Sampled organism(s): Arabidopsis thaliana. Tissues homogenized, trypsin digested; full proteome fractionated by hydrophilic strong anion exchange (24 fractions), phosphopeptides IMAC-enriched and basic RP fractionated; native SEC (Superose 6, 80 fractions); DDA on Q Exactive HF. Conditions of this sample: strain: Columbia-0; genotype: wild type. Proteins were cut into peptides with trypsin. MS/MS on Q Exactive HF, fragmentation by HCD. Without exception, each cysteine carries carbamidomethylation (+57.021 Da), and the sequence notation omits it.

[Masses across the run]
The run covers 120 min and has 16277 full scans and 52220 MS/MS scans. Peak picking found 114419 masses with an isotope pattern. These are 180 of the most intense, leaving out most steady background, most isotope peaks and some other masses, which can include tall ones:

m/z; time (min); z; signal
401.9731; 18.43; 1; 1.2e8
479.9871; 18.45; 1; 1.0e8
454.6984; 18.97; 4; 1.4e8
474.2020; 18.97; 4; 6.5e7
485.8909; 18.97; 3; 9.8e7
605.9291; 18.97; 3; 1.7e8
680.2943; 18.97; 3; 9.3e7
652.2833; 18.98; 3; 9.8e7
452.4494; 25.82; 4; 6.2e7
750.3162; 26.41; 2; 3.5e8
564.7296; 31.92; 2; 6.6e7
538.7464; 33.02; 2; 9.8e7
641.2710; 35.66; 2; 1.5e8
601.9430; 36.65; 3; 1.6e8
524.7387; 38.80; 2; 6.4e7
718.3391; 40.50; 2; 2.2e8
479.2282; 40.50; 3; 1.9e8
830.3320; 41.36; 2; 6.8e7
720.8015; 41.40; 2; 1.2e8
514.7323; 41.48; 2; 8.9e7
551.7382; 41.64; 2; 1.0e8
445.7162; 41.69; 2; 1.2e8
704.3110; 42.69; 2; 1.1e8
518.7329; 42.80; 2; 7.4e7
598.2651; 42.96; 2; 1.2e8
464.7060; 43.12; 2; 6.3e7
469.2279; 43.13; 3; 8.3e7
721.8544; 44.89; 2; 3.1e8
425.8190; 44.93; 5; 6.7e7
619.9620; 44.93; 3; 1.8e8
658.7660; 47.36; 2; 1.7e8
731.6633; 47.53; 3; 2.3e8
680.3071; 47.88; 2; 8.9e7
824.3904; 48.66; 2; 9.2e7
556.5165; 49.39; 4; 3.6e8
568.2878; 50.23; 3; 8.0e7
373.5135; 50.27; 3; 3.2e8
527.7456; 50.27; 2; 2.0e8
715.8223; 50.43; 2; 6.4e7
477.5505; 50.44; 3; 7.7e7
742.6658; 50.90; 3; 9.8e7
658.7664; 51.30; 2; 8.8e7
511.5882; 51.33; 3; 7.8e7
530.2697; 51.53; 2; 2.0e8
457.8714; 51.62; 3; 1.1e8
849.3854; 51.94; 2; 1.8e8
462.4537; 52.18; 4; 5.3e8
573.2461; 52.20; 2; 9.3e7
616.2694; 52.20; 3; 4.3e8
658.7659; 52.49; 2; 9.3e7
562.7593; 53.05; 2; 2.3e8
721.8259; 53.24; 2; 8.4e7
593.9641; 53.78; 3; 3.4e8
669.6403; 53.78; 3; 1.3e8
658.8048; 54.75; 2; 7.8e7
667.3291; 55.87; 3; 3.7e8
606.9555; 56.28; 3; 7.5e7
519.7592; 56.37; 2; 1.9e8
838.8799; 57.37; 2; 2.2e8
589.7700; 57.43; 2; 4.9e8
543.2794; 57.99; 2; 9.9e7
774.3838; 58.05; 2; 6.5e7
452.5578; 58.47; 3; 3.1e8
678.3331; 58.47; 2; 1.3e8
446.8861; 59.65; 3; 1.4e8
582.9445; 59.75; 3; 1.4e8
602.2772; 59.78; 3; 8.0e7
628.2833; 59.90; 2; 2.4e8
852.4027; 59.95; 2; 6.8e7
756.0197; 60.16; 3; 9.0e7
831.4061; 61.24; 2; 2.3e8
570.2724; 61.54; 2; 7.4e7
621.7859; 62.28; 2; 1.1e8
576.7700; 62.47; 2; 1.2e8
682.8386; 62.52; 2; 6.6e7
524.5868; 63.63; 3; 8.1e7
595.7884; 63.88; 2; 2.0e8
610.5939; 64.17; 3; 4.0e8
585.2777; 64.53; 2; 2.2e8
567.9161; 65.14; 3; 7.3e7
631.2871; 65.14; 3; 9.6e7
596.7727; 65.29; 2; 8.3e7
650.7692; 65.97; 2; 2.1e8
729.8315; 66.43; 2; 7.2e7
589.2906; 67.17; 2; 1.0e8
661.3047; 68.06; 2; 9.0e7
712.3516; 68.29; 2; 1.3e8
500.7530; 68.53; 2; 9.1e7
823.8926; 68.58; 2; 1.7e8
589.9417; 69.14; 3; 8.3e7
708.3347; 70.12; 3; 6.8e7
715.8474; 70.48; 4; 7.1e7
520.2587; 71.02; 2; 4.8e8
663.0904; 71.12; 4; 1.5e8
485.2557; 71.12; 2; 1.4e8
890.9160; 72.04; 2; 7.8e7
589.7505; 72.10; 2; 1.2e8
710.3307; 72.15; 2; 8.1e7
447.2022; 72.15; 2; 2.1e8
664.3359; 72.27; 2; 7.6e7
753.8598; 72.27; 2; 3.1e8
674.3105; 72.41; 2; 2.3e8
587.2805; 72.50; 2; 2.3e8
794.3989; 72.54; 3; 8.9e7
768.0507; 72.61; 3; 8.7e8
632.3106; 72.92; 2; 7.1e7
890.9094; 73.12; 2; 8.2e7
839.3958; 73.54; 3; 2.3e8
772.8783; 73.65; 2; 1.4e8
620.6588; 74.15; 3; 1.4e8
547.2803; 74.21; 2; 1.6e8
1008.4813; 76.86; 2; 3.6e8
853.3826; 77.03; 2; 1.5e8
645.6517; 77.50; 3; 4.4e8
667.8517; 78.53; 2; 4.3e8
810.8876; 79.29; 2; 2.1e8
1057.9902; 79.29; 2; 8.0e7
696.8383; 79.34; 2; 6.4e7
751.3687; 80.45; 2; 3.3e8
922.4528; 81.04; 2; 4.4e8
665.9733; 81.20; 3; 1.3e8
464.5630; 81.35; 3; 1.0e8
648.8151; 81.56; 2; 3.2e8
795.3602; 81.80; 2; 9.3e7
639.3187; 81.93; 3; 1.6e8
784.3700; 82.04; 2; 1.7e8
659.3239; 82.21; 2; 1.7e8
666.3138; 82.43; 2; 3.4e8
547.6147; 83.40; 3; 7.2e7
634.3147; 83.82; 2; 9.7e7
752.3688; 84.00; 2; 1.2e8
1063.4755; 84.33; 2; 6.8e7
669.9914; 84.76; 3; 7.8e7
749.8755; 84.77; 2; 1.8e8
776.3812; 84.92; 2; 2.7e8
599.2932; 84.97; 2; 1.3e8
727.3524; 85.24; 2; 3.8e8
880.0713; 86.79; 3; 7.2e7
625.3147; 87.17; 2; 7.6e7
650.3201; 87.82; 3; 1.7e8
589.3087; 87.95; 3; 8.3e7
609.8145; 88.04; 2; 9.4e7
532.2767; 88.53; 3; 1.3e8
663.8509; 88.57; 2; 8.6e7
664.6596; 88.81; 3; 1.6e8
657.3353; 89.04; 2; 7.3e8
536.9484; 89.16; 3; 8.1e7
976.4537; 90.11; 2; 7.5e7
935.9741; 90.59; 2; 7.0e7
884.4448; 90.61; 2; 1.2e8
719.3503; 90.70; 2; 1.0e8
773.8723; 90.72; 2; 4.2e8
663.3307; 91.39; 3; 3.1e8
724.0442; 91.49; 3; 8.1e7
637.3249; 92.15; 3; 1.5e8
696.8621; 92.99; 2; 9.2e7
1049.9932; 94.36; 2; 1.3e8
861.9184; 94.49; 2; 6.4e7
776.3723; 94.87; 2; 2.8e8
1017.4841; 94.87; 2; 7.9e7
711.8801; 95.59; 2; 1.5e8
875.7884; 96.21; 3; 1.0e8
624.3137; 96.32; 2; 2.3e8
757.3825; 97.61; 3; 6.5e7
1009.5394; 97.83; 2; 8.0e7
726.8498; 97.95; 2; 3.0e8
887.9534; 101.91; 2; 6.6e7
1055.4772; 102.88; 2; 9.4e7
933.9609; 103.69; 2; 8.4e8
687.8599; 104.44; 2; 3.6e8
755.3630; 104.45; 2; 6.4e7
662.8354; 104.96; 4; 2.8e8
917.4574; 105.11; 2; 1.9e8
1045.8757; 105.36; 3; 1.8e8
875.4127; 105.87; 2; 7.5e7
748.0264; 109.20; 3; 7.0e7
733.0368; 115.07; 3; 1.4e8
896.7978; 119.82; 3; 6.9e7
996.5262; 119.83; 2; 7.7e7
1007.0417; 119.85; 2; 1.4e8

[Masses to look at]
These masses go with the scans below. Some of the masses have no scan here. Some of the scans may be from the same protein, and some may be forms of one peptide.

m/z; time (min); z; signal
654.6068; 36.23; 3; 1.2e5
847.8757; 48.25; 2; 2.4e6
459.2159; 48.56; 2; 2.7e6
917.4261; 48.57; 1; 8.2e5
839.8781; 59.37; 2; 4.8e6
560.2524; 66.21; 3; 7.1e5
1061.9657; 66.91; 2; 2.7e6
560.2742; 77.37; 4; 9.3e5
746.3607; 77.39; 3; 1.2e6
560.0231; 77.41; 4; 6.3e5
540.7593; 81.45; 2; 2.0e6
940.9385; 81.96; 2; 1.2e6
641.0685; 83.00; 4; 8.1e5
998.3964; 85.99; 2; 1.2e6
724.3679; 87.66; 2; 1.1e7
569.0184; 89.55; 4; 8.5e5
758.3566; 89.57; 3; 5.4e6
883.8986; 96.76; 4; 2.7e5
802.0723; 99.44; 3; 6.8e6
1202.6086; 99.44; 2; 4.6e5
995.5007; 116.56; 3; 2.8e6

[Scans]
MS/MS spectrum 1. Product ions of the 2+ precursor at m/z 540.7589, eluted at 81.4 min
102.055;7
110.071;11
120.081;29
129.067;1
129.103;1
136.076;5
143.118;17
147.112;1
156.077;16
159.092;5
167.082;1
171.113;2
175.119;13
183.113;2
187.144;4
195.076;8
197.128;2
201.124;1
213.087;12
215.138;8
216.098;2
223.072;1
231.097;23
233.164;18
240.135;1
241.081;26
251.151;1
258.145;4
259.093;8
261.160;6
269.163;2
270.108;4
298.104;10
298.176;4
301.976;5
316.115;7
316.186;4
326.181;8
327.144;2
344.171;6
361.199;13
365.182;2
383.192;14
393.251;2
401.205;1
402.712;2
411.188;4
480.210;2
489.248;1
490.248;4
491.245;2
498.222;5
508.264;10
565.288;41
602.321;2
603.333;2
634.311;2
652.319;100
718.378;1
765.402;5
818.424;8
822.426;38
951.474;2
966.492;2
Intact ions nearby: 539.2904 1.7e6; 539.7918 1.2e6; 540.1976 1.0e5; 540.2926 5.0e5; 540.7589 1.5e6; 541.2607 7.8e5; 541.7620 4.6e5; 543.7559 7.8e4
Fragment assignments: 175.119: y1 +R; 361.199: y2 +W; 508.264: y3 +F; 565.288: y4 +G; 652.319: y5 +S; 765.402: y6 +L; 822.426: y7 +G; 951.474: y8 +E; 259.093: b2 +EE; 316.115: b3 +G; 344.171: y2-NH3; 491.245: y3-NH3; 634.311: y5-H2O; 402.712: y7-H2O++; 241.081: b2-H2O; 298.104: b3-H2O; 411.188: b4-H2O; 498.222: b5-H2O; 102.055: a1; 231.097: a2; 143.118: GL-CO internal; 171.113: GL internal; 183.113: LS-H2O internal; 201.124: LS internal; 240.135: GLS-H2O internal; 258.145: GLS internal; 120.081: F immonium; 159.092: W immonium
Leading candidate: EEGLSGFWR
Confidence: 99%
Alternative assignments: none
From: Mitochondrial thiamine diphosphate carrier 1 (At3g21390, Q8RXZ9)

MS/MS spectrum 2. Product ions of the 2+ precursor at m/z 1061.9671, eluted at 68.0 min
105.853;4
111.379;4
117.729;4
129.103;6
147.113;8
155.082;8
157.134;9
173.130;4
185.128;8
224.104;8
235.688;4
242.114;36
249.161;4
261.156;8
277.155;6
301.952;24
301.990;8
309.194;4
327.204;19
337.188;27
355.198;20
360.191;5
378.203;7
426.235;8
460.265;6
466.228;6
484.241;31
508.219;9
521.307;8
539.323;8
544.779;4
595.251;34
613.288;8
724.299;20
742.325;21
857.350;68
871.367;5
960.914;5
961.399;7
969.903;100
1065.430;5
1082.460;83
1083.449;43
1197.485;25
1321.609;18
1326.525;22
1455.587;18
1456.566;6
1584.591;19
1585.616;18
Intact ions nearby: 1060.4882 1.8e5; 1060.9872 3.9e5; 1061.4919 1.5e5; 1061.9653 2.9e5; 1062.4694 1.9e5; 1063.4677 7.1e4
Fragment assignments: 147.113: y1 +K; 261.156: y2 +N; 508.219: y4 +SC; 595.251: y5 +S; 724.299: y6 +E; 871.367: y7 +F; 1082.460: y9 +PN; 1197.485: y10 +D; 1326.525: y11 +E; 1455.587: y12 +E; 1584.591: y13 +E; 969.903: y17++; 185.128: b2 +AL; 426.235: b5 +PGS; 539.323: b6 +I; 129.103: y1-H2O; 1065.430: y9-NH3; 960.914: y17-H2O++; 961.399: y17-NH3++; 521.307: b6-H2O; 157.134: a2; 155.082: PG internal; 224.104: PGS-H2O internal; 242.114: PGS internal; 355.198: LPGS internal; 484.241: PGSIE internal; 613.288: PGSIEE internal
Leading candidate: ALPGSIEEEDPNFESSCNK
Confidence: 99%
Alternative assignments: none
From: Exocyst complex component EXO84B (EXO84B, Q9LTB0)

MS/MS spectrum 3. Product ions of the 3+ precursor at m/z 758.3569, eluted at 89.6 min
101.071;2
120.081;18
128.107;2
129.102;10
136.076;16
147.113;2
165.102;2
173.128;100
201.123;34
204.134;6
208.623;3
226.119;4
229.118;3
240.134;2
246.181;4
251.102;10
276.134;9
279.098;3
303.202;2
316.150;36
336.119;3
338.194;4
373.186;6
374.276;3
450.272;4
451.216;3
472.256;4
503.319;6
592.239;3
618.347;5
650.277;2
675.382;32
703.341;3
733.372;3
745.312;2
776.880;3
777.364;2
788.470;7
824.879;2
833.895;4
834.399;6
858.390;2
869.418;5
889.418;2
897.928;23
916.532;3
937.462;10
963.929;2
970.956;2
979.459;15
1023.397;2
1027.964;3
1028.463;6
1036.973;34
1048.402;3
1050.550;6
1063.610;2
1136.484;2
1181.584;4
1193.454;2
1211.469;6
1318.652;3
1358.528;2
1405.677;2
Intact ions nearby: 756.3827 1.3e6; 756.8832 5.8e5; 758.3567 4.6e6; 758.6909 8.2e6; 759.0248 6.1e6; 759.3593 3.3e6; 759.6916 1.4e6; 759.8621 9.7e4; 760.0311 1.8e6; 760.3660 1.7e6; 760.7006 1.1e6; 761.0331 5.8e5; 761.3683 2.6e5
Fragment assignments: 147.113: y1 +K; 246.181: y2 +V; 374.276: y3 +K; 503.319: y4 +E; 618.347: y5 +D; 733.372: y6 +D; 937.462: y8 +GF; 1050.550: y9 +L; 1181.584: y10 +M; 1318.652: y11 +H; 1405.677: y12 +S; 703.341: y12++; 776.880: y13++ +F; 833.895: y14++ +N; 869.418: y15++ +A; 897.928: y16++ +G; 979.459: y17++ +Y; 1036.973: y18++ +D; 201.123: b2 +SL; 316.150: b3 +D; 129.102: y1-H2O; 889.418: y16-NH3++; 1027.964: y18-H2O++; 1028.463: y18-NH3++; 173.128: a2; 229.118: LD internal; 251.102: DY-CO internal; 279.098: DY internal; 336.119: DYG internal; 120.081: F immonium; 136.076: Y immonium; 834.399: y14++ iso1
Leading candidate: SLDYGANFSHMLGFDDEKVK
Confidence: 99%
Alternative assignments: none
From: Citrate synthase 4, mitochondrial (CSY4, P20115)
Apparently also in the isolation window: DSTEEKGEDGYFQIPQFVGK [z=3] - 204.134: y2; 303.202: y3; 450.272: y4; 675.382: y6; 788.470: y7; 1048.402: b10; 1211.469: b11

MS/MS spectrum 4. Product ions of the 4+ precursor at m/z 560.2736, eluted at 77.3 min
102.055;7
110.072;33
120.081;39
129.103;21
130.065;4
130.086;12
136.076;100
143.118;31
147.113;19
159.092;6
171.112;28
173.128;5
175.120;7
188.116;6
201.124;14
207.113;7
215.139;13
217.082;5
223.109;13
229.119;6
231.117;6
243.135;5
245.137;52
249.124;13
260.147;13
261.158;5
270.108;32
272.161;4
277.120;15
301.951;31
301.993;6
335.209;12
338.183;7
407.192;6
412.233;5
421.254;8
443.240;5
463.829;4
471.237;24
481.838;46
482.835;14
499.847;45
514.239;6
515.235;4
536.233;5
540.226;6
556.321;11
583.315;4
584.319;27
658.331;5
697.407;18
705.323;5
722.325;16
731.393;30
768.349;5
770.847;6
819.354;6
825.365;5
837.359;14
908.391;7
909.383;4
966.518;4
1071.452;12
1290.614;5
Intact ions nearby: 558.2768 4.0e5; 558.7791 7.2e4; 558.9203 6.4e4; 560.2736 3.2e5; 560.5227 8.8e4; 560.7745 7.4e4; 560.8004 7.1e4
Fragment assignments: 147.113: y1 +K; 412.233: y3 +QH; 722.325: y5 +YM(+15.99); 837.359: y6 +D; 908.391: y7 +A; 1071.452: y8 +Y; 536.233: y8++; 770.847: y13++; 514.239: y13+++; 471.237: b4; 584.319: b5 +L; 697.407: b6 +L; 966.518: b9 +PGD; 129.103: y1-H2O; 130.086: y1-NH3; 658.331: y5-CH4SO; 819.354: y6-H2O; 207.113: a2; 443.240: a4; 270.108: PGD internal; 110.072: H immonium; 136.076: Y immonium
Leading candidate: YAVHLLPGDLSYADYM(+15.99)QHK isolated at M+1
Confidence: 99%
Alternative assignments: none
From: Purple acid phosphatase 18 (PAP18, Q9LJU7)

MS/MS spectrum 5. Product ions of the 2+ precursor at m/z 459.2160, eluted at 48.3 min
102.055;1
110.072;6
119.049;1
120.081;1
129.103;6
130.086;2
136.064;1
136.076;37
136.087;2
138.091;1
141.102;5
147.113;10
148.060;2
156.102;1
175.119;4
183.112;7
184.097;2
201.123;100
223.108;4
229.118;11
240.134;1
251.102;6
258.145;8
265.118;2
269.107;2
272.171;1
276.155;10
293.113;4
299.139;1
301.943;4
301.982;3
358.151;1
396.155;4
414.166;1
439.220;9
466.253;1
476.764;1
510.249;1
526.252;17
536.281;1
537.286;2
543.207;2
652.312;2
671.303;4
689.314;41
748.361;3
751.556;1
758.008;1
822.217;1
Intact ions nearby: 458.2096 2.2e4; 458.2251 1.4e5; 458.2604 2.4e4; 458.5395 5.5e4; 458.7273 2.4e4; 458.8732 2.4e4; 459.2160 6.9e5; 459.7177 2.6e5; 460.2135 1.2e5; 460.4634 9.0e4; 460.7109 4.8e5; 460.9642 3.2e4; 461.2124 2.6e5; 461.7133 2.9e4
Fragment assignments: 147.113: y1 +K; 276.155: y2 +E; 439.220: y3 +Y; 526.252: y4 +S; 689.314: y5 +Y; 229.118: b2 +DL; 129.103: y1-H2O; 130.086: y1-NH3; 258.145: y2-H2O; 671.303: y5-H2O; 201.123: a2; 223.108: YS-CO internal; 251.102: YS internal; 265.118: YE-CO internal; 293.113: YE internal; 396.155: YSY-H2O internal; 414.166: YSY internal; 543.207: YSYE internal; 102.055: E immonium; 136.076: Y immonium
Leading candidate: DLYSYEK
Confidence: 90%
Alternative assignments: none
From: At1g73390 (At1g73390, Q9FX34)

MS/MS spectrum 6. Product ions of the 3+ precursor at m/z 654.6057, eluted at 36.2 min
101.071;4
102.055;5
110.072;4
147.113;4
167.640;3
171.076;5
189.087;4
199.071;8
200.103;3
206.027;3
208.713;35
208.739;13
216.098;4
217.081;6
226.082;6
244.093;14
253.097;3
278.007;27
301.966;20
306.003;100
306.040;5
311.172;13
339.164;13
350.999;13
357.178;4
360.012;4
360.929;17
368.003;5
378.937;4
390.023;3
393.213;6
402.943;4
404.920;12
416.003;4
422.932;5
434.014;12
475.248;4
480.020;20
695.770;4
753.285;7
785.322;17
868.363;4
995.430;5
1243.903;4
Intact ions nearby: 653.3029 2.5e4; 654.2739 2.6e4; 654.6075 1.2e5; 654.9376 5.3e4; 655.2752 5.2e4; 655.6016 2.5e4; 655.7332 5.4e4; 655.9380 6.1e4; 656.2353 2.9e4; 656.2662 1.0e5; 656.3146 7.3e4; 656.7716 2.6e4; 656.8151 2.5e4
Fragment assignments: 147.113: y1 +K; 785.322: y6; 695.770: y11++; 753.285: y12++ +D; 244.093: b2 +EN; 357.178: b3 +L; 868.363: y7-CH4SO; 226.082: b2-H2O; 339.164: b3-H2O; 102.055: a1; 216.098: a2; 101.071: Q immonium; 110.072: H immonium
Leading candidate: ENLVDTQNDM(+15.99)PDCHEK isolated at M+1
Confidence: 90%
Alternative assignments: none
From: Uncharacterized protein (At2g41960, A0A178VTC6)

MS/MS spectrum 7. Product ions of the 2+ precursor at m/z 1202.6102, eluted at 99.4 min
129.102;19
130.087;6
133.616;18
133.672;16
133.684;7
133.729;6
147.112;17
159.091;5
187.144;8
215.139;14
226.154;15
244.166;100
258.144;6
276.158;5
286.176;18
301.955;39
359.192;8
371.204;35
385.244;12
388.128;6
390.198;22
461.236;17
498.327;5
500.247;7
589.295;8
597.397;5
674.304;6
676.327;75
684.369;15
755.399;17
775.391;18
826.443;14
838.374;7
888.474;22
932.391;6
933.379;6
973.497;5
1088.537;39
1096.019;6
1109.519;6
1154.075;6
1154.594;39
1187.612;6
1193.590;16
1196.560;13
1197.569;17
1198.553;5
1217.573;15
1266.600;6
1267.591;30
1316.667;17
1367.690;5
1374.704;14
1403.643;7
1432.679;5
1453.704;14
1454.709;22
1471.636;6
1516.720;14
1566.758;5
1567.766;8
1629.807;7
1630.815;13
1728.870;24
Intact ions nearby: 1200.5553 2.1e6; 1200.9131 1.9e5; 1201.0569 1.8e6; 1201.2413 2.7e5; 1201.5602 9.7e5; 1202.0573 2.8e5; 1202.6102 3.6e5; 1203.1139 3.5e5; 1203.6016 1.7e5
Fragment assignments: 147.112: y1 +K; 276.158: y2 +E; 390.198: y3 +N; 461.236: y4 +A; 589.295: y5 +Q; 676.327: y6 +S; 775.391: y7 +V; 888.474: y8 +L; 1187.612: y11 +GEI; 1316.667: y12 +E; 371.204: b3 +RVD; 500.247: b4 +E; 684.369: b6 +AL; 755.399: b7 +A; 826.443: b8 +A; 973.497: b9 +F; 1088.537: b10 +D; 1217.573: b11 +E; 1403.643: b13 +GE; 1516.720: b14 +I; 1629.807: b15 +L; 1728.870: b16 +V; 129.102: y1-H2O; 130.087: y1-NH3; 258.144: y2-H2O; 1193.590: parent-H2O++; 1630.815: b15 iso1
Leading candidate: RVDEALAAFDEGEILVSQANEK
Confidence: 90%
Alternative assignments: none
From: Exocyst complex component EXO84B (EXO84B, Q9LTB0)

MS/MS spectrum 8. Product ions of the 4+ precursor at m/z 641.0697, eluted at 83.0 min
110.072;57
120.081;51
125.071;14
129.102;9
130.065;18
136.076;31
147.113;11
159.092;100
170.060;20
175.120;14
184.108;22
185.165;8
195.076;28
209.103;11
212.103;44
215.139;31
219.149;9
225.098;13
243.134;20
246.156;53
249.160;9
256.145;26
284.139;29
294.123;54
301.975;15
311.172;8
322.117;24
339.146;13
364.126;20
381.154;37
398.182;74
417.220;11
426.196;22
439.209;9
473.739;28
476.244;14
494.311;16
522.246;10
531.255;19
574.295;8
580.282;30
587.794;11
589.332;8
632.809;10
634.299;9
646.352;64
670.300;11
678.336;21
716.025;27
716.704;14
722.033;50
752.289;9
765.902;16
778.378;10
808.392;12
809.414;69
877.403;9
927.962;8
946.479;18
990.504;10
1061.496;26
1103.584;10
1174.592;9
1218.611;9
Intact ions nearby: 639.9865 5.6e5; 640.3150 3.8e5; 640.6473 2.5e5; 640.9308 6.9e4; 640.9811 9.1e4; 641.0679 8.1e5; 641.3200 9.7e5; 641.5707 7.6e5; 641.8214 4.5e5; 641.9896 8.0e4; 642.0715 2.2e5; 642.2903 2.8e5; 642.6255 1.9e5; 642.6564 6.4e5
Fragment assignments: 175.120: y1 +R; 246.156: y2 +A; 476.244: y4 +TE; 589.332: y5 +L; 646.352: y6 +G; 809.414: y7 +Y; 946.479: y8 +H; 473.739: y8++; 1061.496: y9 +N(+0.98); 531.255: y9++; 1174.592: y10 +L; 587.794: y10++; 765.902: y14++; 722.033: y20+++; 212.103: b2 +NP; 398.182: b3 +W; 808.392: b15++; 522.246: y9-H2O++; 195.076: b2-NH3; 381.154: b3-NH3; 184.108: a2; 209.103: AH internal; 215.139: LT internal; 225.098: HS internal; 256.145: PW-CO internal; 284.139: PW internal; 311.172: PNV internal; 426.196: PNVD internal; 110.072: H immonium; 136.076: Y immonium; 159.092: W immonium
Leading candidate: NPWPNVDAHSGVLLN(+0.98)HYGLTEAR
Confidence: 99%
Alternative assignments: none
From: Citrate synthase 4, mitochondrial (CSY4, P20115)

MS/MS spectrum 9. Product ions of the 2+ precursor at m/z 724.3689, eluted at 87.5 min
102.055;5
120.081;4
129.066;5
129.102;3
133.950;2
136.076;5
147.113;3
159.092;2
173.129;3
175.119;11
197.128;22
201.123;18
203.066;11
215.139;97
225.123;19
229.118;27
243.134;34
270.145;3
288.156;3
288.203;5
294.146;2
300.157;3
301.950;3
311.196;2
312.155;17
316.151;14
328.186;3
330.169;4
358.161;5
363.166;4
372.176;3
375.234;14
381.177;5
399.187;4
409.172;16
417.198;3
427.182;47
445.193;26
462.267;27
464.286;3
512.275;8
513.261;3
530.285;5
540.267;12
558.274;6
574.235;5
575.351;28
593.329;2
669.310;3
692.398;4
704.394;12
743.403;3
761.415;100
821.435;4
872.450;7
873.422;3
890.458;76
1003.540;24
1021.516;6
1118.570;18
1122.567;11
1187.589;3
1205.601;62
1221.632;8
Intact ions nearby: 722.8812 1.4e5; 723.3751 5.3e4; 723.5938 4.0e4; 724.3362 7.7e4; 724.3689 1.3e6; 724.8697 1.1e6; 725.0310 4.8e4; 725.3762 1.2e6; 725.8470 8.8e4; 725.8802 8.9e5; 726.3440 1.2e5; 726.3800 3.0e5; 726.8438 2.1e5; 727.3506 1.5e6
Fragment assignments: 175.119: y1 +R; 288.203: y2 +I; 375.234: y3 +S; 462.267: y4 +S; 575.351: y5 +L; 704.394: y6 +E; 761.415: y7 +G; 890.458: y8 +E; 1003.540: y9 +L; 1118.570: y10 +D; 1205.601: y11 +S; 243.134: b2 +EI; 330.169: b3 +S; 445.193: b4 +D; 558.274: b5 +L; 743.403: y7-H2O; 872.450: y8-H2O; 1187.589: y11-H2O; 225.123: b2-H2O; 312.155: b3-H2O; 427.182: b4-H2O; 540.267: b5-H2O; 669.310: b6-H2O; 102.055: a1; 215.139: a2; 417.198: a4; 530.285: a5; 173.129: IS-CO internal; 201.123: IS internal; 203.066: SD internal; 229.118: DL internal; 270.145: LSS-H2O internal; 288.156: LSS internal; 300.157: LEG internal; 316.151: ISD internal; 358.161: DLE internal
Leading candidate: EISDLEGELSSIR
Confidence: 99%
Alternative assignments: none
From: Exocyst complex component EXO84B (EXO84B, Q9LTB0)

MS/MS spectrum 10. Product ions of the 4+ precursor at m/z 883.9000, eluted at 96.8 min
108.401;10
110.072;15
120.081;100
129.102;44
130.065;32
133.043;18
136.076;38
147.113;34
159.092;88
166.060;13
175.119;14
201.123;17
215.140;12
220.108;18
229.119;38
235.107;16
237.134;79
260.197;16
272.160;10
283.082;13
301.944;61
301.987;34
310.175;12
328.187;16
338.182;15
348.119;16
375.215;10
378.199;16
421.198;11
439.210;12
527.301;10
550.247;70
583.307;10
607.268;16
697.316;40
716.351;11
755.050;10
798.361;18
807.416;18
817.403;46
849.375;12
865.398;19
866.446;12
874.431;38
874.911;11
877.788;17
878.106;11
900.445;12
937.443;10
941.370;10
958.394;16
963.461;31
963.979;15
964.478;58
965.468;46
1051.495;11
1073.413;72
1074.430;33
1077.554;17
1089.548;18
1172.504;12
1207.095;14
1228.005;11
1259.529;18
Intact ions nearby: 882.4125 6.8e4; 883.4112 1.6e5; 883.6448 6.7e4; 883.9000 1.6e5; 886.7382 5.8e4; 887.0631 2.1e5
Fragment assignments: 147.113: y1 +K; 378.199: y4 +SSG; 550.247: y6 +GD; 697.316: y7 +F; 798.361: y8 +T; 958.394: y9 +C; 1073.413: y10 +D; 1172.504: y11 +V; 1259.529: y12 +S; 607.268: b5; 817.403: b7 +PI; 964.478: b8 +F; 1077.554: b9 +I; 963.461: b17++; 129.102: y1-H2O; 941.370: y9-NH3; 235.107: a2; 201.123: IS internal; 120.081: F immonium; 133.043: C(cam) immonium; 159.092: W immonium
Leading candidate: DFTKDPIFISGGEKDFQWCSVDCTFGDSSGK isolated at M+2
Confidence: 90%
Alternative assignments: none
From: Putative fucosyltransferase-like protein (FUT12, Q9FX97)

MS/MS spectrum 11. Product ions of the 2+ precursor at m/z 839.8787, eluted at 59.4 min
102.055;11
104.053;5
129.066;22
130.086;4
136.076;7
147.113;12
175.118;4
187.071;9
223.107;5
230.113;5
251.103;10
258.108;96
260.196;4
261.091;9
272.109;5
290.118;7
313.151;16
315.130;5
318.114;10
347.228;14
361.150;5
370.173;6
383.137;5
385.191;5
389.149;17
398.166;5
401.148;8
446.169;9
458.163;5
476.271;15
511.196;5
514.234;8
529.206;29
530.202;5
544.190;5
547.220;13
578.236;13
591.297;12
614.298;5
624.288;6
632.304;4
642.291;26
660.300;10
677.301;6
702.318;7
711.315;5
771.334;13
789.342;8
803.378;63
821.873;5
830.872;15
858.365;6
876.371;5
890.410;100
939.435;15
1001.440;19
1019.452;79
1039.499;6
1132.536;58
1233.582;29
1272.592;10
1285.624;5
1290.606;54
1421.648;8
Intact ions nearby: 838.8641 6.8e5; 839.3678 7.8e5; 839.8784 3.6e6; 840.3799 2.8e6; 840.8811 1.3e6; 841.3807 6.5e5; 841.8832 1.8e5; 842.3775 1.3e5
Fragment assignments: 147.113: y1 +K; 260.196: y2 +I; 347.228: y3 +S; 476.271: y4 +E; 591.297: y5 +D; 803.378: y7 +PD; 890.410: y8 +S; 1019.452: y9 +E; 1132.536: y10 +L; 1233.582: y11 +T; 1290.606: y12 +G; 1421.648: y13 +M; 129.066: b2 +AG; 258.108: b3 +E; 389.149: b4 +M; 446.169: b5 +G; 547.220: b6 +T; 660.300: b7 +L; 789.342: b8 +E; 876.371: b9 +S; 130.086: y1-NH3; 1001.440: y9-H2O; 1272.592: y12-H2O; 702.318: y13-H2O++; 529.206: b6-H2O; 642.291: b7-H2O; 771.334: b8-H2O; 858.365: b9-H2O; 230.113: a3; 632.304: a7; 830.872: parent-H2O++; 187.071: GE internal; 261.091: EM internal; 290.118: MGT internal; 318.114: GEM internal; 544.190: PDDES internal; 102.055: E immonium; 104.053: M immonium
Leading candidate: AGEMGTLESPDDESIK
Confidence: 99%
Alternative assignments: none
From: Zinc finger CCCH domain-containing protein 4 (At1g07360, Q9LNV5)

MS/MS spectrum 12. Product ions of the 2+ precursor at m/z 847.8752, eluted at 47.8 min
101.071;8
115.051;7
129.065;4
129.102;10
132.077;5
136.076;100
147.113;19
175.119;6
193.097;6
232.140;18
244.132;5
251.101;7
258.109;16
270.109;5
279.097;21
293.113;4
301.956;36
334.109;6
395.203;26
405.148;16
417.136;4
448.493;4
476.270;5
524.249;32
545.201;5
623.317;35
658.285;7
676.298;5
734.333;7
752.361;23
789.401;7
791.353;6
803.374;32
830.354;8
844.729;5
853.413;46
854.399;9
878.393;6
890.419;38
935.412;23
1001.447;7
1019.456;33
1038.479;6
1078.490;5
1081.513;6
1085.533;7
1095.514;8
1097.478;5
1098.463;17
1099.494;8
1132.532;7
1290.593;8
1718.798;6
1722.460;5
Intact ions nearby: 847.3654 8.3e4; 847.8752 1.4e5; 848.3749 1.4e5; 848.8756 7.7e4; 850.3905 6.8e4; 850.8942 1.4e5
Against scan 11, this peptide measures about 15.99 Da heavier. The peaks in common include scan 11's b3, y1, y4, y7, y8, y9, y10 and y12. Moved by the same mass: that scan's b4 to 405.148, b7 to 676.298.
Fragment assignments: 147.113: y1 +K; 476.270: y4 +ESI; 803.374: y7 +PDD; 890.419: y8 +S; 1019.456: y9 +E; 1132.532: y10 +L; 1290.593: y12 +GT; 129.065: b2 +AG; 258.109: b3 +E; 405.148: b4 +M(+15.99); 676.298: b7 +GTL; 129.102: y1-H2O; 1001.447: y9-H2O; 545.201: b6-H2O; 658.285: b7-H2O; 101.071: a2; 334.109: GEM(+15.99) internal
Leading candidate: AGEM(+15.99)GTLESPDDESIK
Confidence: 99%
Alternative assignments: none
From: Zinc finger CCCH domain-containing protein 4 (At1g07360, Q9LNV5)

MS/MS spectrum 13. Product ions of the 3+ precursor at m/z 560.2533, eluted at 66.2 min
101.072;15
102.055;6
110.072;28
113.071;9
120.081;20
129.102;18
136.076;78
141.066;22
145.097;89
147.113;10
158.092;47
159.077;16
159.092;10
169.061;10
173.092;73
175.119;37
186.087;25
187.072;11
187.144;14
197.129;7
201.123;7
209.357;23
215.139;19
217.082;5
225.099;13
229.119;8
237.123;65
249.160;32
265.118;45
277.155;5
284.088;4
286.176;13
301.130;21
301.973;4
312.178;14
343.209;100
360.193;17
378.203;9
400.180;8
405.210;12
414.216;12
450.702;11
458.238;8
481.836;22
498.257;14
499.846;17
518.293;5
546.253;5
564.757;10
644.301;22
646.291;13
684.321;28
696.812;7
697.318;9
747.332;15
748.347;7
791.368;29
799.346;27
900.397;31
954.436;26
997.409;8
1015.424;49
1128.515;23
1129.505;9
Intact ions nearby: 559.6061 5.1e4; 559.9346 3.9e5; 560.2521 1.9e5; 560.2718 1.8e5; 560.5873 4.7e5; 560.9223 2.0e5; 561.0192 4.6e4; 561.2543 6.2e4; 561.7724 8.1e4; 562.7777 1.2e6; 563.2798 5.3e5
Fragment assignments: 175.119: y1 +R; 343.209: y3 +PA; 458.238: y4 +D; 644.301: y6 +GE; 791.368: y7 +F; 954.436: y8 +Y; 546.253: y9++ +H; 747.332: y13++; 186.087: b2 +NA; 169.061: b2-NH3; 284.088: b3-NH3; 158.092: a2; 102.055: E immonium; 110.072: H immonium; 120.081: F immonium; 136.076: Y immonium
Leading candidate: NADSLSHYFGEDPAR
Confidence: 99%
Alternative assignments: none
From: Formin-like protein 14 (FH14, Q9C6S1)

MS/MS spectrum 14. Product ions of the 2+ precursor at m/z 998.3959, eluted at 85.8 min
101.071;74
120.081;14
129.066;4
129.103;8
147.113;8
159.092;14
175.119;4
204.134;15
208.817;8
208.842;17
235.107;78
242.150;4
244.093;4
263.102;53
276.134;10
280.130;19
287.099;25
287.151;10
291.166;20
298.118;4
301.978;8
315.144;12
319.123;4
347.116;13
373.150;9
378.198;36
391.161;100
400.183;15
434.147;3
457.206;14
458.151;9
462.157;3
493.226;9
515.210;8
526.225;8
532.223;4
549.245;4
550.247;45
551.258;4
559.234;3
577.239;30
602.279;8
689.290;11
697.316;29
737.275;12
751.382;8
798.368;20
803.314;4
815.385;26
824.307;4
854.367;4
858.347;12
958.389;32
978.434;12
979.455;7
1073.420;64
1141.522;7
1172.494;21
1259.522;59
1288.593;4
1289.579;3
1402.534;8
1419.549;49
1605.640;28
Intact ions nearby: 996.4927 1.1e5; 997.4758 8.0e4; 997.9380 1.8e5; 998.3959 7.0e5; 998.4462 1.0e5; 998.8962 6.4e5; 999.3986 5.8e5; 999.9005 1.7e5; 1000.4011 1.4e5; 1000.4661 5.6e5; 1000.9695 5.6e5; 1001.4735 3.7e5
Fragment assignments: 147.113: y1 +K; 204.134: y2 +G; 291.166: y3 +S; 378.198: y4 +S; 493.226: y5 +D; 550.247: y6 +G; 697.316: y7 +F; 798.368: y8 +T; 958.389: y9 +C; 1073.420: y10 +D; 1172.494: y11 +V; 1259.522: y12 +S; 1419.549: y13 +C; 1605.640: y14 +W; 803.314: y14++; 263.102: b2 +DF; 391.161: b3 +Q; 577.239: b4 +W; 737.275: b5 +C; 824.307: b6 +S; 129.103: y1-H2O; 1402.534: y13-NH3; 858.347: y15-H2O++; 373.150: b3-H2O; 559.234: b4-H2O; 235.107: a2; 549.245: a4; 276.134: FQ internal; 287.151: QW-CO internal; 315.144: QW internal; 319.123: WC-CO internal; 347.116: WC internal; 434.147: WCS internal; 101.071: Q immonium; 120.081: F immonium; 159.092: W immonium
Leading candidate: DFQWCSVDCTFGDSSGK
Confidence: 99%
Alternative assignments: none
From: Putative fucosyltransferase-like protein (FUT12, Q9FX97)

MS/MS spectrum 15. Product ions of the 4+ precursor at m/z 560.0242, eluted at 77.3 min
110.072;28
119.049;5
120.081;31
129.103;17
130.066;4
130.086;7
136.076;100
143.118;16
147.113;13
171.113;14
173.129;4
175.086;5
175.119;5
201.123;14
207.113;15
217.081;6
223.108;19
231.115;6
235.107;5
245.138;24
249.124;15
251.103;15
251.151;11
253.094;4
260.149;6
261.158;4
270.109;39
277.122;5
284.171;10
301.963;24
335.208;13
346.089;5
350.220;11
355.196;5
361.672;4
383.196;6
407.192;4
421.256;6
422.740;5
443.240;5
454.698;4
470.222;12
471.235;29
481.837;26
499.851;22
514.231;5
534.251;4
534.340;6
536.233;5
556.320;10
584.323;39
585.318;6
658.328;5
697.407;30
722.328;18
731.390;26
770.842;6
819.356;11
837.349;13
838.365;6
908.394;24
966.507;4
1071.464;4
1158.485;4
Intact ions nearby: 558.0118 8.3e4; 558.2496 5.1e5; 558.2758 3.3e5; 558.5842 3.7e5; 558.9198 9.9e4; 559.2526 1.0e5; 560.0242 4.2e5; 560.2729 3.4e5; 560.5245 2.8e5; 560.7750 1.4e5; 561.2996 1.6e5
Fragment assignments: 147.113: y1 +K; 284.171: y2 +H; 722.328: y5 +YM(+15.99)Q; 361.672: y5++; 837.349: y6 +D; 908.394: y7 +A; 454.698: y7++; 1071.464: y8 +Y; 536.233: y8++; 1158.485: y9 +S; 770.842: y13++; 514.231: y13+++; 235.107: b2 +YA; 471.235: b4 +VH; 584.323: b5 +L; 697.407: b6 +L; 966.507: b9 +PGD; 129.103: y1-H2O; 130.086: y1-NH3; 658.328: y5-CH4SO; 819.356: y6-H2O; 207.113: a2; 443.240: a4; 143.118: AV-CO internal; 171.113: AV internal; 173.129: LS-CO internal; 201.123: LS internal; 223.108: SY-CO internal; 251.103: SY internal; 251.151: HL internal; 270.109: PGD internal; 350.220: VHL internal; 383.196: LPGD internal; 421.256: AVHL internal; 470.222: PGDLS internal; 110.072: H immonium; 136.076: Y immonium
Leading candidate: YAVHLLPGDLSYADYM(+15.99)QHK
Confidence: 99%
Alternative assignments: none
From: Purple acid phosphatase 18 (PAP18, Q9LJU7)

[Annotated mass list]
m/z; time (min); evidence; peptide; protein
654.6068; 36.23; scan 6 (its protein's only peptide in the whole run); ENLVDTQNDM(+15.99)PDCHEK isolated at M+1; Uncharacterized protein (A0A178VTC6) (rests on one peptide)
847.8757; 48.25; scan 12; AGEM(+15.99)GTLESPDDESIK; At1g07360
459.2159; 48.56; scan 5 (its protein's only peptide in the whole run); DLYSYEK; At1g73390 (Q9FX34) (rests on one peptide)
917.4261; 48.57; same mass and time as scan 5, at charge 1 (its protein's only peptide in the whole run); DLYSYEK; At1g73390 (Q9FX34) (rests on one peptide)
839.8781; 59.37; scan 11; AGEMGTLESPDDESIK; At1g07360
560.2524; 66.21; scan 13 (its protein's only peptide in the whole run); NADSLSHYFGEDPAR; FH14 (rests on one peptide)
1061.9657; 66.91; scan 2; ALPGSIEEEDPNFESSCNK; EXO84B
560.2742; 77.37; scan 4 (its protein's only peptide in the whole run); YAVHLLPGDLSYADYM(+15.99)QHK isolated at M+1; PAP18 (rests on one peptide)
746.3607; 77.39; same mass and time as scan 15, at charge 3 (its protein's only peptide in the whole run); YAVHLLPGDLSYADYM(+15.99)QHK; PAP18 (rests on one peptide)
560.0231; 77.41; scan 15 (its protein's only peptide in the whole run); YAVHLLPGDLSYADYM(+15.99)QHK; PAP18 (rests on one peptide)
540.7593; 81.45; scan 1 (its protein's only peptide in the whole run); EEGLSGFWR; At3g21390 (rests on one peptide)
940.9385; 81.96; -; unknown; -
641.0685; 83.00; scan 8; NPWPNVDAHSGVLLN(+0.98)HYGLTEAR; CSY4
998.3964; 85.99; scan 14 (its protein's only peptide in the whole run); DFQWCSVDCTFGDSSGK; FUT12 (rests on one peptide)
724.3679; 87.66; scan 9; EISDLEGELSSIR; EXO84B
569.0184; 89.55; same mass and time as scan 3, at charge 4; SLDYGANFSHMLGFDDEKVK; CSY4
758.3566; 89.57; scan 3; SLDYGANFSHMLGFDDEKVK; CSY4
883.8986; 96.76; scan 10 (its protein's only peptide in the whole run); DFTKDPIFISGGEKDFQWCSVDCTFGDSSGK isolated at M+2; FUT12 (rests on one peptide)
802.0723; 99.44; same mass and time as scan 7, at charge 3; RVDEALAAFDEGEILVSQANEK; EXO84B
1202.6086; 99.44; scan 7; RVDEALAAFDEGEILVSQANEK; EXO84B
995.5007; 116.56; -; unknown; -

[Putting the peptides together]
- Scans 2, 7 and 9: 3 peptides of Exocyst complex component EXO84B (EXO84B, Q9LTB0). These scans cover residues 84-96, 159-180 and 456-474 of its 752 residues.
- Scans 3 and 8: 2 peptides of Citrate synthase 4, mitochondrial (CSY4, P20115). These scans cover residues 240-259 and 403-425 of its 474 residues.
- Scans 10 and 14: 2 peptides of Putative fucosyltransferase-like protein (FUT12, Q9FX97). These scans cover residues 117-147 of its 513 residues.